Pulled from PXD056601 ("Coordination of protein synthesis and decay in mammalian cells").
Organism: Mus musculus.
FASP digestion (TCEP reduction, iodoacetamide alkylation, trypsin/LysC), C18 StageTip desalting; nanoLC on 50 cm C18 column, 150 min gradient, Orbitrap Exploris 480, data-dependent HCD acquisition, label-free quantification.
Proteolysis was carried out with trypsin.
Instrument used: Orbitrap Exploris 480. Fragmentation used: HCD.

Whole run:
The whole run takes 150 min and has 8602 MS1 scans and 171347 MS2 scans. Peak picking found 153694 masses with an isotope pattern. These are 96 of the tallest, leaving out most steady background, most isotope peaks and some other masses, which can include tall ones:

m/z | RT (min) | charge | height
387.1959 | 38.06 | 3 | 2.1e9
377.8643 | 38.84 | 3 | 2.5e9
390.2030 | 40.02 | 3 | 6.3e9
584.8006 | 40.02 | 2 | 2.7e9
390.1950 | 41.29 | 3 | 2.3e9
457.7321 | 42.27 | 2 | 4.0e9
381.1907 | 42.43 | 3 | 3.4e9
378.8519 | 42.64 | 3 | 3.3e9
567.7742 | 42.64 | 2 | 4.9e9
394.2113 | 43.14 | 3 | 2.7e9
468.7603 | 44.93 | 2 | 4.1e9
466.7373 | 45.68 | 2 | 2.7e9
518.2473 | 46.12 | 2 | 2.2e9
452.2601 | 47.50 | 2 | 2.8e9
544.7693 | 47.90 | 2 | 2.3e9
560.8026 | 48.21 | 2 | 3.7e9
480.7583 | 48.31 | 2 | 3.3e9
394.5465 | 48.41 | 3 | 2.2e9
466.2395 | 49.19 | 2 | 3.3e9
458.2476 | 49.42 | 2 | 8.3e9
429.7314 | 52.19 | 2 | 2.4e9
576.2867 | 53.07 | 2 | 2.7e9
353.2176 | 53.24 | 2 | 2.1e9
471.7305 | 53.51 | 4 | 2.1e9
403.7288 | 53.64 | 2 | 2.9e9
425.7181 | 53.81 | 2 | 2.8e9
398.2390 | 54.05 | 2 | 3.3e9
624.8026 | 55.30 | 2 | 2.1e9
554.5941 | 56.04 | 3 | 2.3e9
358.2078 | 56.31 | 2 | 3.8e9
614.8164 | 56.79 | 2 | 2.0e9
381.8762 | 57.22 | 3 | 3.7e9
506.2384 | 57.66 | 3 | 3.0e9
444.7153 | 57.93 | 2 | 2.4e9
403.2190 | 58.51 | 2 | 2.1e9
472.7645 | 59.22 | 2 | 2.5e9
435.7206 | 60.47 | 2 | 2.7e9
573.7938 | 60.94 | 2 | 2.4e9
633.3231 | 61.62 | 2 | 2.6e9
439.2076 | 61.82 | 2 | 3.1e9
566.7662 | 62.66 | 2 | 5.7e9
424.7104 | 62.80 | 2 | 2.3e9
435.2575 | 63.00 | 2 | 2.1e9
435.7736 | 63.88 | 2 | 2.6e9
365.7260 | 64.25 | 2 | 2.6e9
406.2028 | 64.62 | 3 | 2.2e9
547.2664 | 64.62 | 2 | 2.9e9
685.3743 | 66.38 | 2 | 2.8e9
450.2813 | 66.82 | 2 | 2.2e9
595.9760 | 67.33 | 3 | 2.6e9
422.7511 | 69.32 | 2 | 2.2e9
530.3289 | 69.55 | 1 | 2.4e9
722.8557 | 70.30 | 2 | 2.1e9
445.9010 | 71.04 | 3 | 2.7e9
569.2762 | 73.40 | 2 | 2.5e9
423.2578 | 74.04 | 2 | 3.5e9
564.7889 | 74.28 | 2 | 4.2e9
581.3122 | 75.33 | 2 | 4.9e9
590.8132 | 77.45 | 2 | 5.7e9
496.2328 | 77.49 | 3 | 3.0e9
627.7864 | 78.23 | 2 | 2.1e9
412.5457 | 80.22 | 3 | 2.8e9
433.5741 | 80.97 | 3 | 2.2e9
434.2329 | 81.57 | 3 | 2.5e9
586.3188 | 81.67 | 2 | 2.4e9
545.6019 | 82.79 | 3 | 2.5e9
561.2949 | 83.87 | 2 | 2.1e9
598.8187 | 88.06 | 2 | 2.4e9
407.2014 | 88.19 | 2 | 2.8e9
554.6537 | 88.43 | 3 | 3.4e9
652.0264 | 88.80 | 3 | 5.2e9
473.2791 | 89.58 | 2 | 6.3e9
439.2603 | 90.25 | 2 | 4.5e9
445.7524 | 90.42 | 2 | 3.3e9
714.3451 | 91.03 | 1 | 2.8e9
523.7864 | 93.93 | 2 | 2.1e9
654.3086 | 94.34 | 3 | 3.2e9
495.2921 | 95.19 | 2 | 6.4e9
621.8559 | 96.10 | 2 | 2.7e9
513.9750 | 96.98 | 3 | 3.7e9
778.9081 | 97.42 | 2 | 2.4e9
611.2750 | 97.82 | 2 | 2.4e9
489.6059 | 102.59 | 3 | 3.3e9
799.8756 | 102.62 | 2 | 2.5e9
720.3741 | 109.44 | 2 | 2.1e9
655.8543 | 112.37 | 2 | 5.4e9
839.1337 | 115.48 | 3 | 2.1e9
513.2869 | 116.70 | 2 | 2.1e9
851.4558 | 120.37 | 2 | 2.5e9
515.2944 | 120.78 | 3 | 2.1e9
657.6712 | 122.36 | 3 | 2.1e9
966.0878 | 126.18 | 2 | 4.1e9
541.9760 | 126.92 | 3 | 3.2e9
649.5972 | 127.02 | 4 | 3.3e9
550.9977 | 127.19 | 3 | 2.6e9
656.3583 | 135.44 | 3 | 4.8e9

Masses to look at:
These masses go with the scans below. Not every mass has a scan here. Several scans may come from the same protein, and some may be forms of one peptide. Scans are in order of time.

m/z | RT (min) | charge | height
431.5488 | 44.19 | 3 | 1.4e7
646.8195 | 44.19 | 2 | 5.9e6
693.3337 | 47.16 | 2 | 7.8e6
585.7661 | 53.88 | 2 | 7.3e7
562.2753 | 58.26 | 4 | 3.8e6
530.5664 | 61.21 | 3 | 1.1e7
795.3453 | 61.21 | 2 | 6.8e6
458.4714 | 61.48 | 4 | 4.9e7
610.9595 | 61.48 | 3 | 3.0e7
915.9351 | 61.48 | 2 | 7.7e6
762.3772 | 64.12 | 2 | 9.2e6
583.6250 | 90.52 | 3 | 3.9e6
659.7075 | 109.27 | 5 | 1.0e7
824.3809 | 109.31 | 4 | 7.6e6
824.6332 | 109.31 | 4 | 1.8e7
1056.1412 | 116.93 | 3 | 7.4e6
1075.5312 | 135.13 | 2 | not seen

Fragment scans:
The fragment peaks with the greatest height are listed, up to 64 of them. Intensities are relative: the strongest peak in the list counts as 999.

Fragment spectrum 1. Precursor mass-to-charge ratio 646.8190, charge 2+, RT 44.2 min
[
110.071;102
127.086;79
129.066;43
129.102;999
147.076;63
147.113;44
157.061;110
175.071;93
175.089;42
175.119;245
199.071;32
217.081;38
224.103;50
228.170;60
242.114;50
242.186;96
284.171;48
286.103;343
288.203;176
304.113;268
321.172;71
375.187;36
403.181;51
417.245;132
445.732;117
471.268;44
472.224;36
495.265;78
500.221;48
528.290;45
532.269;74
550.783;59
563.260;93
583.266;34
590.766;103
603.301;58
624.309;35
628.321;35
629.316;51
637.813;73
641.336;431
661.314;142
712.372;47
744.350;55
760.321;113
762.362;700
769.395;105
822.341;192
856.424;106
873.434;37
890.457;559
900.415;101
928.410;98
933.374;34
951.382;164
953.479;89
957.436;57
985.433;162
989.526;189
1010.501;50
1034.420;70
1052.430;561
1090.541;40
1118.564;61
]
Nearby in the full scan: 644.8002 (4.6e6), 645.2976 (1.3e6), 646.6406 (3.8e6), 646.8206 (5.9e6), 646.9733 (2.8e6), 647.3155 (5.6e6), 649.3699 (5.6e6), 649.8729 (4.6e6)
Assigned peaks: 147.08 (a2+) | 157.06 (b2-H2O+) | 175.07 (b2+) | 175.12 (y1+) | 199.07 (internal SE-H2O) | 217.08 (internal SE) | 228.17 (internal VK) | 286.10 (b3-H2O+) | 288.20 (y2+) | 304.11 (b3+) | 375.19 (a4+) | 403.18 (b4+) | 417.25 (y3+) | 445.73 (y7++) | 495.27 (y8++) | 532.27 (y4+) | 550.78 (y9-H2O++) | 603.30 (y10++) | 637.81 (parent-H2O++) | 661.31 (y5+) | 762.36 (y6+) | 873.43 (y7-NH3+) | 890.46 (y7+) | 989.53 (y8+) | 1118.56 (y9+)
Possible identities:
#1 SSEVKTEDELR [0.99]
Source protein: Methylglutaconyl-CoA hydratase, mitochondrial (Auh, Q9JLZ3)

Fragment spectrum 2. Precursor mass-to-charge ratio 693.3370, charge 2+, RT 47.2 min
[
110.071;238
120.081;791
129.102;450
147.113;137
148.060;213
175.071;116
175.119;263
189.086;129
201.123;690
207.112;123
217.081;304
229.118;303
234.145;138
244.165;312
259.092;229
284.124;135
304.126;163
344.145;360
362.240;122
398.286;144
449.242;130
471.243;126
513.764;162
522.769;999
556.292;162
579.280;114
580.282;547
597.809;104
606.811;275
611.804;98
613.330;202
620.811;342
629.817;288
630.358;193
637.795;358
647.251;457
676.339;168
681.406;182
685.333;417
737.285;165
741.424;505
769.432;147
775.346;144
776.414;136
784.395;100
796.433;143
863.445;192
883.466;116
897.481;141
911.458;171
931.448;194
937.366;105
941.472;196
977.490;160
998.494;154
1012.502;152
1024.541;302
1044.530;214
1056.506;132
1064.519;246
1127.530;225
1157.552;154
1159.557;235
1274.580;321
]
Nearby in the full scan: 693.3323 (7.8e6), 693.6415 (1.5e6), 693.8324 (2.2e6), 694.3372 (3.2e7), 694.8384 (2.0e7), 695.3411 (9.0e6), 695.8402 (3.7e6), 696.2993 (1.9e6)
Assigned peaks: 120.08 (imm F) | 129.10 (y1-H2O+) | 147.11 (y1+) | 175.07 (b2+) | 234.15 (y2+) | 304.13 (b3-H2O+) | 362.24 (y3+) | 776.41 (y7+) | 863.45 (y8+) | 977.49 (y9+) | 1064.52 (y10+)
Possible identities:
#1 SSFSNSADDIKSK [0.90]
Source protein: Chromobox protein homolog 5 (Cbx5, Q61686)

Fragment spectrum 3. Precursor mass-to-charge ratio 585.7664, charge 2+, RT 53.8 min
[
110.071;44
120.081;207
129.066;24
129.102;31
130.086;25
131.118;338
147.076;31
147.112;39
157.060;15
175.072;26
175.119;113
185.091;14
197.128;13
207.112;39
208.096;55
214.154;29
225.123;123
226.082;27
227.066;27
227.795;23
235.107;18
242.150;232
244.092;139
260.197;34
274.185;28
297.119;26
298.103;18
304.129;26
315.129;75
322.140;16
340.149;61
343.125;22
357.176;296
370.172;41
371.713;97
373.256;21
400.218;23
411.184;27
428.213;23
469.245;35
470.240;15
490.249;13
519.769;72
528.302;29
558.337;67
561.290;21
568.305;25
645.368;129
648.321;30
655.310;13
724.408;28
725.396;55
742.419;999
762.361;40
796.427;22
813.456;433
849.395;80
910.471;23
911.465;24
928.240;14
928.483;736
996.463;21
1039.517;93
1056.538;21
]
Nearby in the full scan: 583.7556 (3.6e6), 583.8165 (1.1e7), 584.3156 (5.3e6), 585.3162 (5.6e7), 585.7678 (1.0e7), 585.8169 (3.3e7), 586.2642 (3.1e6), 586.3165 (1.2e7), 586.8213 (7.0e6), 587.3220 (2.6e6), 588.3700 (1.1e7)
Against scan 2, the neutral mass is about 215.14 Da lighter. Recurring here: scan 2's b2+ and y1+. Shifted by that mass: scan 2's y9+ to 762.36 (y7+ here), y10+ to 849.40 (y8+ here).
Assigned peaks: 120.08 (imm F) | 129.10 (y1-H2O+) | 130.09 (y1-NH3+) | 147.08 (a2+) | 147.11 (y1+) | 157.06 (b2-H2O+) | 175.07 (b2+) | 260.20 (y2+) | 304.13 (b3-H2O+) | 322.14 (b3+) | 490.25 (y4+) | 561.29 (y5+) | 648.32 (y6+) | 762.36 (y7+) | 849.40 (y8+) | 996.46 (y9+)
Possible identities:
#1 SSFSNSADDIK [0.90]
Source protein: Chromobox protein homolog 5 (Cbx5, Q61686)

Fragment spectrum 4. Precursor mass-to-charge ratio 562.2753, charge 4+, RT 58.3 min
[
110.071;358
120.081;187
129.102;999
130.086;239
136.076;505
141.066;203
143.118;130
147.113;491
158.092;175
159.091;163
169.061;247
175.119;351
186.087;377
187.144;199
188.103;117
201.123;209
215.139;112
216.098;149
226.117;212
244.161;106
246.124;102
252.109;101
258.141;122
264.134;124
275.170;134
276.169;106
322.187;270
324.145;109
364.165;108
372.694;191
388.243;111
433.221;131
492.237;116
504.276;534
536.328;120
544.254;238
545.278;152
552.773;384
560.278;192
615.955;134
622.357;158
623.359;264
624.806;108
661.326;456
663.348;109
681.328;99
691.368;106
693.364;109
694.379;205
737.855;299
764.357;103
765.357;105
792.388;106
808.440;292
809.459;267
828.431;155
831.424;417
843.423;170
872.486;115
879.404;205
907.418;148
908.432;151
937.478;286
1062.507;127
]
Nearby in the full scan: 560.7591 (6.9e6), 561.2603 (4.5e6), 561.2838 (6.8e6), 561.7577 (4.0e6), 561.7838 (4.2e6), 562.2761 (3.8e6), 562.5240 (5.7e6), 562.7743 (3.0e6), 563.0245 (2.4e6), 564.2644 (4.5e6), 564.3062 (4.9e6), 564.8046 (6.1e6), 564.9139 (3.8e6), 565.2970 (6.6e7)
Assigned peaks: 110.07 (imm H) | 129.10 (y1-H2O+) | 130.09 (y1-NH3+) | 136.08 (imm Y) | 147.11 (y1+) | 159.09 (imm W) | 187.14 (a2+) | 201.12 (y2-NH3+) | 215.14 (b2+) | 492.24 (y13+++) | 615.96 (y16+++) | 624.81 (y11++) | 691.37 (y6+) | 737.86 (y13++)
Possible identities:
#1 LTWHAYPEDAENKEKESAK [0.90]
Source protein: Chromobox protein homolog 5 (Cbx5, Q61686)

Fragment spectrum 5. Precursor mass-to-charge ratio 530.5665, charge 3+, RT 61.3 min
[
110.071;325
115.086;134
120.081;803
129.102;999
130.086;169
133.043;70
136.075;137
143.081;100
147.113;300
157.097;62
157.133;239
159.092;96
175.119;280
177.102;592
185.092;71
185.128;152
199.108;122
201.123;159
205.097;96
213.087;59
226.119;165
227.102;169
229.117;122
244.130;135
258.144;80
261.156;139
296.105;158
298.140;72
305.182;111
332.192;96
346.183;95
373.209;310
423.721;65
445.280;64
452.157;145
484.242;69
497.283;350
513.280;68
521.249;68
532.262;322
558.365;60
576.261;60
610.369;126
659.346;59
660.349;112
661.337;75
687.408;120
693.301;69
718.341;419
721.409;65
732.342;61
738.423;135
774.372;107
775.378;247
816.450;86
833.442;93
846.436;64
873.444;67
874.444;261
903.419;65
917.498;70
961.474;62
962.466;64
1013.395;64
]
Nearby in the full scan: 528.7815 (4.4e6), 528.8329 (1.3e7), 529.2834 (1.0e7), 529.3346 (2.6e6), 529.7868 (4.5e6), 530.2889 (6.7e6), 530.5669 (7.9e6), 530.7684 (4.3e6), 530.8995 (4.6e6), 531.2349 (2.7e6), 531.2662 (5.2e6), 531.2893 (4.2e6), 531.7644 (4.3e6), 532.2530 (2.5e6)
Assigned peaks: 110.07 (imm H) | 120.08 (imm F) | 129.10 (y1-H2O+) | 130.09 (y1-NH3+) | 147.11 (y1+) | 159.09 (imm W) | 177.10 (a2+) | 205.10 (b2+) | 258.14 (y2-H2O+) | 373.21 (y3+) | 484.24 (y4-H2O+) | 576.26 (y9-H2O++) | 693.30 (y11++) | 903.42 (y7+)
Possible identities:
#1 GFSEEHNTWEPEK [0.90]
Source protein: Chromobox protein homolog 5 (Cbx5, Q61686)
Probably mixed in: AATEELLANK, 2+, precursor 530.29. Ions: 143.08 (b2+) | 244.13 (b3+) | 261.16 (y2+) | 332.19 (y3+) | 445.28 (y4+) | 816.45 (y7+) | 917.50 (y8+)

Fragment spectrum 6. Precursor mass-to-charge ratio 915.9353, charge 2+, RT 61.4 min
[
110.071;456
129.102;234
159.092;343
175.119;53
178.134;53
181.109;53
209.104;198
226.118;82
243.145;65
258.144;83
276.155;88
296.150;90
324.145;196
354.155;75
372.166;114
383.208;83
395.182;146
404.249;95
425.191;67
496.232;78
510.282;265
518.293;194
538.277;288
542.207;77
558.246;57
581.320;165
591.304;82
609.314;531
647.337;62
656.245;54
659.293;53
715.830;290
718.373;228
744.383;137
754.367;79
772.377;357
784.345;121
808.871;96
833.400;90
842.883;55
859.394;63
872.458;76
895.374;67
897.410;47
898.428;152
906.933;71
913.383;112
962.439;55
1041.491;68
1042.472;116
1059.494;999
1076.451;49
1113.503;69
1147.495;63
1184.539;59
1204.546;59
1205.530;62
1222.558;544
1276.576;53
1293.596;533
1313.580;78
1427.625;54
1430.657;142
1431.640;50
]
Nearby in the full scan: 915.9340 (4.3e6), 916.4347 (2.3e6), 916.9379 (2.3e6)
Assigned peaks: 110.07 (imm H) | 129.10 (y1-H2O+) | 159.09 (imm W) | 181.11 (internal HA-CO) | 209.10 (internal HA) | 243.15 (internal NK) | 258.14 (y2-H2O+) | 276.16 (y2+) | 296.15 (internal WH-CO) | 324.15 (internal WH) | 372.17 (internal HAY) | 383.21 (b3-H2O+) | 395.18 (internal WHA) | 404.25 (y3+) | 425.19 (internal TWH) | 496.23 (internal TWHA) | 510.28 (a4+) | 518.29 (y4+) | 538.28 (b4+) | 542.21 (internal PEDAE) | 558.25 (internal WHAY) | 581.32 (a5+) | 591.30 (b5-H2O+) | 609.31 (b5+) | 647.34 (y5+) | 715.83 (y12++) | 718.37 (y6+) | 744.38 (a6+) | 754.37 (b6-H2O+) | 772.38 (b6+) | 808.87 (y13++) | 833.40 (y7+) | 842.88 (b14++) | 859.39 (y14++) | 906.93 (parent-H2O++) | 962.44 (y8+) | 1041.49 (y9-H2O+) | 1042.47 (y9-NH3+) | 1059.49 (y9+) | 1113.50 (b9+) | 1184.54 (b10+) | 1204.55 (y10-H2O+) | 1205.53 (y10-NH3+) | 1222.56 (y10+) | 1276.58 (y11-NH3+) | 1293.60 (y11+) | 1313.58 (b11+) | 1427.63 (b12+) | 1430.66 (y12+)
Possible identities:
#1 LTWHAYPEDAENKEK [0.99]
Source protein: Chromobox protein homolog 5 (Cbx5, Q61686)

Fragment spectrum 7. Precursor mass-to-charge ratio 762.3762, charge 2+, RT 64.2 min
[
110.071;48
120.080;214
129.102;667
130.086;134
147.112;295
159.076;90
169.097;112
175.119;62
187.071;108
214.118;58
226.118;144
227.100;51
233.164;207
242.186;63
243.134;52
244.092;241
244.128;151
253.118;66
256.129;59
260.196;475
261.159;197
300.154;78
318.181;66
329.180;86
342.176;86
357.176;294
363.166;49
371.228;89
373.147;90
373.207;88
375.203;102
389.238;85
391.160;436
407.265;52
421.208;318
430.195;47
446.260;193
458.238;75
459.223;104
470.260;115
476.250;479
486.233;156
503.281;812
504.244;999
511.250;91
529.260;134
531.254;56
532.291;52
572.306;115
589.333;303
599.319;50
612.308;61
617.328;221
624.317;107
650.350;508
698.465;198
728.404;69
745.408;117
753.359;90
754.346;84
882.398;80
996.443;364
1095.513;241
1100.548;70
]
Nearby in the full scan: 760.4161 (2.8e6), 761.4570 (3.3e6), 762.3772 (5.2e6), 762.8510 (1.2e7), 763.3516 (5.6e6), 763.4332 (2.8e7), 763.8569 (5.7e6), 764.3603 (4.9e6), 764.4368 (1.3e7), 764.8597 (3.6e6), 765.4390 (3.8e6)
Assigned peaks: none
Possible identities: none found

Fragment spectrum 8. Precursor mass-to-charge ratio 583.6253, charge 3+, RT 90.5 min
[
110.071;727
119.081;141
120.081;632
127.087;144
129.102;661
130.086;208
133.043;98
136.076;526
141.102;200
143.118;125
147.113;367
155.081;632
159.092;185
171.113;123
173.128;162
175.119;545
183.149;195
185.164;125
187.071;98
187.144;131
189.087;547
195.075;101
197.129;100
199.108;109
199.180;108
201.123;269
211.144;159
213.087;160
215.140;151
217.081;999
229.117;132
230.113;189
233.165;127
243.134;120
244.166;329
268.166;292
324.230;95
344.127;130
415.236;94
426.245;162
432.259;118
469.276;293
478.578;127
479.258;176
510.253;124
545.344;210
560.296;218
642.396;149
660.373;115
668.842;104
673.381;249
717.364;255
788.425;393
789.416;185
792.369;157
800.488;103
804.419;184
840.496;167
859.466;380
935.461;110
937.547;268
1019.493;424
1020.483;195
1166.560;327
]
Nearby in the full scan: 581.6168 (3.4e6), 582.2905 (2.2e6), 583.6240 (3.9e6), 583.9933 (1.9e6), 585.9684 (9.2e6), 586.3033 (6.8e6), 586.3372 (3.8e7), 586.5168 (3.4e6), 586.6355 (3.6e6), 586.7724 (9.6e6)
Assigned peaks: 120.08 (imm F) | 133.04 (imm C(cam)) | 175.12 (y1+) | 189.09 (a2+) | 217.08 (b2+) | 268.17 (internal PGI) | 415.24 (y3-NH3+) | 432.26 (y3+) | 478.58 (y13+++) | 510.25 (y9++) | 545.34 (y4+) | 660.37 (y5+) | 668.84 (y12++) | 717.36 (y13++) | 788.43 (y7+) | 859.47 (y8+) | 1019.49 (y9+) | 1166.56 (y10+)
Possible identities:
#1 SEVPGIFC[Carbamidomethyl]AGADLKER [0.99]
Source protein: Methylglutaconyl-CoA hydratase, mitochondrial (Auh, Q9JLZ3)

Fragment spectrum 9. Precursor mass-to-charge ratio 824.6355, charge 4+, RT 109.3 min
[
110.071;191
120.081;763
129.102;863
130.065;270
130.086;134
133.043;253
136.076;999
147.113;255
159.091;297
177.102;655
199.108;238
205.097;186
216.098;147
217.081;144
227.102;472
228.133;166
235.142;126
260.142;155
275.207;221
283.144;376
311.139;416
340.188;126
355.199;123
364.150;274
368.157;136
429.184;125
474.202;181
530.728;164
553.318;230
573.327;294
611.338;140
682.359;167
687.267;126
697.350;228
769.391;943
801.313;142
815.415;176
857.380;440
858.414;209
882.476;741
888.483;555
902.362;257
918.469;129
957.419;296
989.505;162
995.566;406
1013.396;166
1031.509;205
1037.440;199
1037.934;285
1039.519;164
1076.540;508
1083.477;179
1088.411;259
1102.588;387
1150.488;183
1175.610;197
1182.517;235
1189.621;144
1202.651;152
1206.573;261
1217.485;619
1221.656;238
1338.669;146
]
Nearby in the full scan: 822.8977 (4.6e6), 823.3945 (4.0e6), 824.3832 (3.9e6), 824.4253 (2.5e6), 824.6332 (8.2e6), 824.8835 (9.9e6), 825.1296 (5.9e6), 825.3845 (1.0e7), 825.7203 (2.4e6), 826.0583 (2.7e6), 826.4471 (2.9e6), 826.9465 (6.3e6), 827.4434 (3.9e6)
Assigned peaks: 110.07 (imm H) | 120.08 (imm F) | 129.10 (y1-H2O+) | 130.09 (y1-NH3+) | 133.04 (imm C(cam)) | 147.11 (y1+) | 159.09 (imm W) | 177.10 (a2+) | 199.11 (internal EP-CO) | 205.10 (b2+) | 216.10 (internal NT) | 217.08 (internal SE) | 227.10 (internal EP) | 228.13 (internal NL) | 260.14 (internal MK) | 275.21 (y2+) | 340.19 (internal PEL) | 355.20 (internal PEK) | 364.15 (internal FSE) | 553.32 (y4+) | 682.36 (y5+) | 687.27 (b6+) | 697.35 (internal PEKNLD) | 769.39 (y6+) | 801.31 (b7+) | 882.48 (y7+) | 902.36 (b8+) | 957.42 (b16++) | 995.57 (y8+) | 1037.44 (b17++) | 1037.93 (b17++ isotope) | 1039.52 (y17++) | 1150.49 (b19++) | 1217.49 (b10+) | 1221.66 (y10+)
Possible identities:
#1 GFSEEHNTWEPEKNLDC[Carbamidomethyl]PELISEFMKK via the M+1 peak [0.99]
Source protein: Chromobox protein homolog 5 (Cbx5, Q61686)

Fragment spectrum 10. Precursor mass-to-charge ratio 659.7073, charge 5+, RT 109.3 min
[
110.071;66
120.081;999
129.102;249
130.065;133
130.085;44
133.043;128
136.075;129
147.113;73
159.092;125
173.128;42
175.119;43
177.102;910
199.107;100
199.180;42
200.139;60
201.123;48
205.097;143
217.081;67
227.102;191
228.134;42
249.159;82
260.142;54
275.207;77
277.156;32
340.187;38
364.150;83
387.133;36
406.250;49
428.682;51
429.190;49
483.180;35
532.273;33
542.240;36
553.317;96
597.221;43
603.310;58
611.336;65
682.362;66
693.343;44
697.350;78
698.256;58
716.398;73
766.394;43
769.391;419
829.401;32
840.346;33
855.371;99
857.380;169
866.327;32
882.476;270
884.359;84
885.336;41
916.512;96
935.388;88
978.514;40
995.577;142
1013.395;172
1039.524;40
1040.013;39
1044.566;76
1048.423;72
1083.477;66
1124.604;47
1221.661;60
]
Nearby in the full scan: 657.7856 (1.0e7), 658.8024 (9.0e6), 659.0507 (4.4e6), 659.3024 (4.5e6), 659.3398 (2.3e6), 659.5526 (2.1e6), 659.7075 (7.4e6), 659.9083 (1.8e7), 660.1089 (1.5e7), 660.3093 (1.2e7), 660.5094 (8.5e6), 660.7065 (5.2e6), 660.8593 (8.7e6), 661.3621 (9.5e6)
Assigned peaks: 110.07 (imm H) | 120.08 (imm F) | 129.10 (y1-H2O+) | 130.09 (y1-NH3+) | 133.04 (imm C(cam)) | 147.11 (y1+) | 159.09 (imm W) | 173.13 (internal IS-CO) | 177.10 (a2+) | 199.11 (internal EP-CO) | 200.14 (internal NL-CO) | 201.12 (internal IS) | 205.10 (b2+) | 217.08 (internal SE) | 227.10 (internal EP) | 228.13 (internal NL) | 260.14 (internal MK) | 275.21 (y2+) | 340.19 (internal PEL) | 364.15 (internal FSE) | 387.13 (internal C[Carbamidomethyl]PE) | 406.25 (y3+) | 553.32 (y4+) | 611.34 (y10++) | 682.36 (y5+) | 693.34 (y17+++) | 697.35 (internal PEKNLD) | 769.39 (y6+) | 882.48 (y7+) | 884.36 (b8-H2O+) | 885.34 (b8-NH3+) | 995.58 (y8+) | 1039.52 (y17++) | 1124.60 (y9+) | 1221.66 (y10+)
Possible identities:
#1 GFSEEHNTWEPEKNLDC[Carbamidomethyl]PELISEFMKK [0.90]
Source protein: Chromobox protein homolog 5 (Cbx5, Q61686)

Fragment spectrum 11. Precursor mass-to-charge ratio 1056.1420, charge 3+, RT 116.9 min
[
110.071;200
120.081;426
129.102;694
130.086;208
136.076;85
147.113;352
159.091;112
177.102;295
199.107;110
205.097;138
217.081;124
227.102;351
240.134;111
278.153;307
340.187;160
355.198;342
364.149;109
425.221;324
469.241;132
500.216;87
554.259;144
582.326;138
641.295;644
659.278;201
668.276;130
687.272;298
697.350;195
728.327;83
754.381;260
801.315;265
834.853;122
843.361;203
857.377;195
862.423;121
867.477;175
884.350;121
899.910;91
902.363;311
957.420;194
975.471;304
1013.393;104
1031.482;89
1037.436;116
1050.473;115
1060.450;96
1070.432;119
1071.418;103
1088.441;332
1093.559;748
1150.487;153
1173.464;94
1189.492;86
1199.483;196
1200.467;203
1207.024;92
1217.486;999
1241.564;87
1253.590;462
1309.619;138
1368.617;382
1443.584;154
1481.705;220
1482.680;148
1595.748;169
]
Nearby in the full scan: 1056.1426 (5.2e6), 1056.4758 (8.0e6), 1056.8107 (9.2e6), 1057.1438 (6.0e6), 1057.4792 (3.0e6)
Against scan 10, this peptide measures about 128.10 Da lighter. The peaks in common include that scan's b2+ and y1+. Moved by the same mass: scan 10's y3+ to 278.15 (y2+ here), y4+ to 425.22 (y3+ here), y5+ to 554.26 (y4+ here), y6+ to 641.30 (y5+ here), y7+ to 754.38 (y6+ here).
Assigned peaks: 110.07 (imm H) | 120.08 (imm F) | 129.10 (y1-H2O+) | 130.09 (y1-NH3+) | 147.11 (y1+) | 159.09 (imm W) | 177.10 (a2+) | 199.11 (internal EP-CO) | 205.10 (b2+) | 217.08 (internal SE) | 227.10 (internal EP) | 278.15 (y2+) | 340.19 (internal PEL) | 355.20 (internal PEK) | 364.15 (internal FSE) | 425.22 (y3+) | 469.24 (internal PEKN) | 500.22 (internal C[Carbamidomethyl]PEL) | 554.26 (y4+) | 582.33 (internal PEKNL) | 641.30 (y5+) | 659.28 (a6+) | 687.27 (b6+) | 697.35 (internal PEKNLD) | 754.38 (y6+) | 801.32 (b7+) | 834.85 (b14-NH3++) | 843.36 (b14++) | 862.42 (y14++) | 884.35 (b8-H2O+) | 899.91 (b15++) | 902.36 (b8+) | 957.42 (b16++) | 975.47 (y16++) | 1031.48 (y17-NH3++) | 1037.44 (b17++) | 1050.47 (parent-NH3+++) | 1060.45 (a9+) | 1070.43 (b9-H2O+) | 1071.42 (b9-NH3+) | 1088.44 (b9+) | 1093.56 (y9+) | 1150.49 (b19++) | 1189.49 (a10+) | 1199.48 (b10-H2O+) | 1200.47 (b10-NH3+) | 1207.02 (b20++) | 1217.49 (b10+) | 1253.59 (y10+) | 1368.62 (y11+) | 1443.58 (b12+) | 1481.71 (y12+) | 1595.75 (y13+)
Possible identities:
#1 GFSEEHNTWEPEKNLDC[Carbamidomethyl]PELISEFMK [0.99]
Source protein: Chromobox protein homolog 5 (Cbx5, Q61686)

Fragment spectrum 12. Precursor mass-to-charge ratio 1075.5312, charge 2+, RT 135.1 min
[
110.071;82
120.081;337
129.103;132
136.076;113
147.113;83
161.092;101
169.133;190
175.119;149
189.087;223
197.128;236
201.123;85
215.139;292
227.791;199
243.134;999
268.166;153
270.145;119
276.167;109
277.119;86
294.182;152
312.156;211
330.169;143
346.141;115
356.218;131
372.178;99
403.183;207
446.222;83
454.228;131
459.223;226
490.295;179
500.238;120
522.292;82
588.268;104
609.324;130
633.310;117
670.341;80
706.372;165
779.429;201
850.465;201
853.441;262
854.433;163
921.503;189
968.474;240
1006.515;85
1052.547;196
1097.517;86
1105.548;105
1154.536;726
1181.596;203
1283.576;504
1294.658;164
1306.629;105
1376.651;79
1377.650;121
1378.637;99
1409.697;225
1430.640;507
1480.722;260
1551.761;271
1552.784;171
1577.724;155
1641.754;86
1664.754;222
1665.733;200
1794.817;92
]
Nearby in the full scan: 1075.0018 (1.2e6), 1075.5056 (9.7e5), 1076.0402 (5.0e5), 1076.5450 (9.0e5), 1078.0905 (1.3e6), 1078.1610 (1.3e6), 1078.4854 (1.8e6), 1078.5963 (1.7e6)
Assigned peaks: 120.08 (imm F) | 129.10 (y1-H2O+) | 147.11 (y1+) | 161.09 (a2+) | 189.09 (b2+) | 268.17 (internal PVA) | 270.15 (b3-H2O+) | 294.18 (y2+) | 312.16 (internal VDP) | 403.18 (b4+) | 454.23 (internal PVAAD) | 500.24 (b5+) | 522.29 (y4+) | 609.32 (y5+) | 670.34 (b7+) | 779.43 (y7+) | 850.47 (y8+) | 921.50 (y9+) | 1052.55 (y10+) | 1181.60 (y11+) | 1294.66 (y12+) | 1409.70 (y13+) | 1480.72 (y14+) | 1551.76 (y15+)
Possible identities:
#1 TSVDPVAADLEMAAGLSDIFK [0.99]
Source protein: Coiled-coil domain-containing protein 127 (Ccdc127, Q3TC33)
Probably mixed in: IEIESFFEGEDFSETLTR, 2+, precursor 1075.00. Ions: 175.12 (y1+) | 243.13 (b2+) | 276.17 (y2+) | 356.22 (b3+) | 490.30 (y4+) | 706.37 (y6+) | 853.44 (y7+) | 968.47 (y8+) | 1097.52 (y9+) | 1154.54 (y10+) | 1283.58 (y11+) | 1430.64 (y12+)

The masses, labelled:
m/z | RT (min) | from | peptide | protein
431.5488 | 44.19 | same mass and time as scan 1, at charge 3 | SSEVKTEDELR | Auh
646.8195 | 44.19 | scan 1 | SSEVKTEDELR | Auh
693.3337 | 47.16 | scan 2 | SSFSNSADDIKSK | Cbx5
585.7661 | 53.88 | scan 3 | SSFSNSADDIK | Cbx5
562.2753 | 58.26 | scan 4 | LTWHAYPEDAENKEKESAK | Cbx5
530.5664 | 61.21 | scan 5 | GFSEEHNTWEPEK | Cbx5
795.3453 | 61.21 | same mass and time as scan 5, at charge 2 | GFSEEHNTWEPEK | Cbx5
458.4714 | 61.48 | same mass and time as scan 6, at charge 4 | LTWHAYPEDAENKEK | Cbx5
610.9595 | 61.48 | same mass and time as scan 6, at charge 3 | LTWHAYPEDAENKEK | Cbx5
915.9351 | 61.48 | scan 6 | LTWHAYPEDAENKEK | Cbx5
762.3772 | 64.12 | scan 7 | no label | -
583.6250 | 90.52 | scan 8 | SEVPGIFC[Carbamidomethyl]AGADLKER | Auh
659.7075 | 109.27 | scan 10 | GFSEEHNTWEPEKNLDC[Carbamidomethyl]PELISEFMKK | Cbx5
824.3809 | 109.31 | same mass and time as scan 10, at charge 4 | GFSEEHNTWEPEKNLDC[Carbamidomethyl]PELISEFMKK | Cbx5
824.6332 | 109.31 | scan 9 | GFSEEHNTWEPEKNLDC[Carbamidomethyl]PELISEFMKK via the M+1 peak | Cbx5
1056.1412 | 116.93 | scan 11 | GFSEEHNTWEPEKNLDC[Carbamidomethyl]PELISEFMK | Cbx5
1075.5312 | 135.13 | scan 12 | TSVDPVAADLEMAAGLSDIFK | Ccdc127

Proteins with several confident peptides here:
- Scans 1 and 8: 2 peptides of Methylglutaconyl-CoA hydratase, mitochondrial (Auh, Q9JLZ3). These scans cover residues 43-53 and 106-121 of its 314 residues.
- Scans 2, 3, 4, 5, 6, 9, 10 and 11: 7 peptides of Chromobox protein homolog 5 (Cbx5, Q61686). These scans cover residues 43-69, 92-104 and 172-190 of its 191 residues.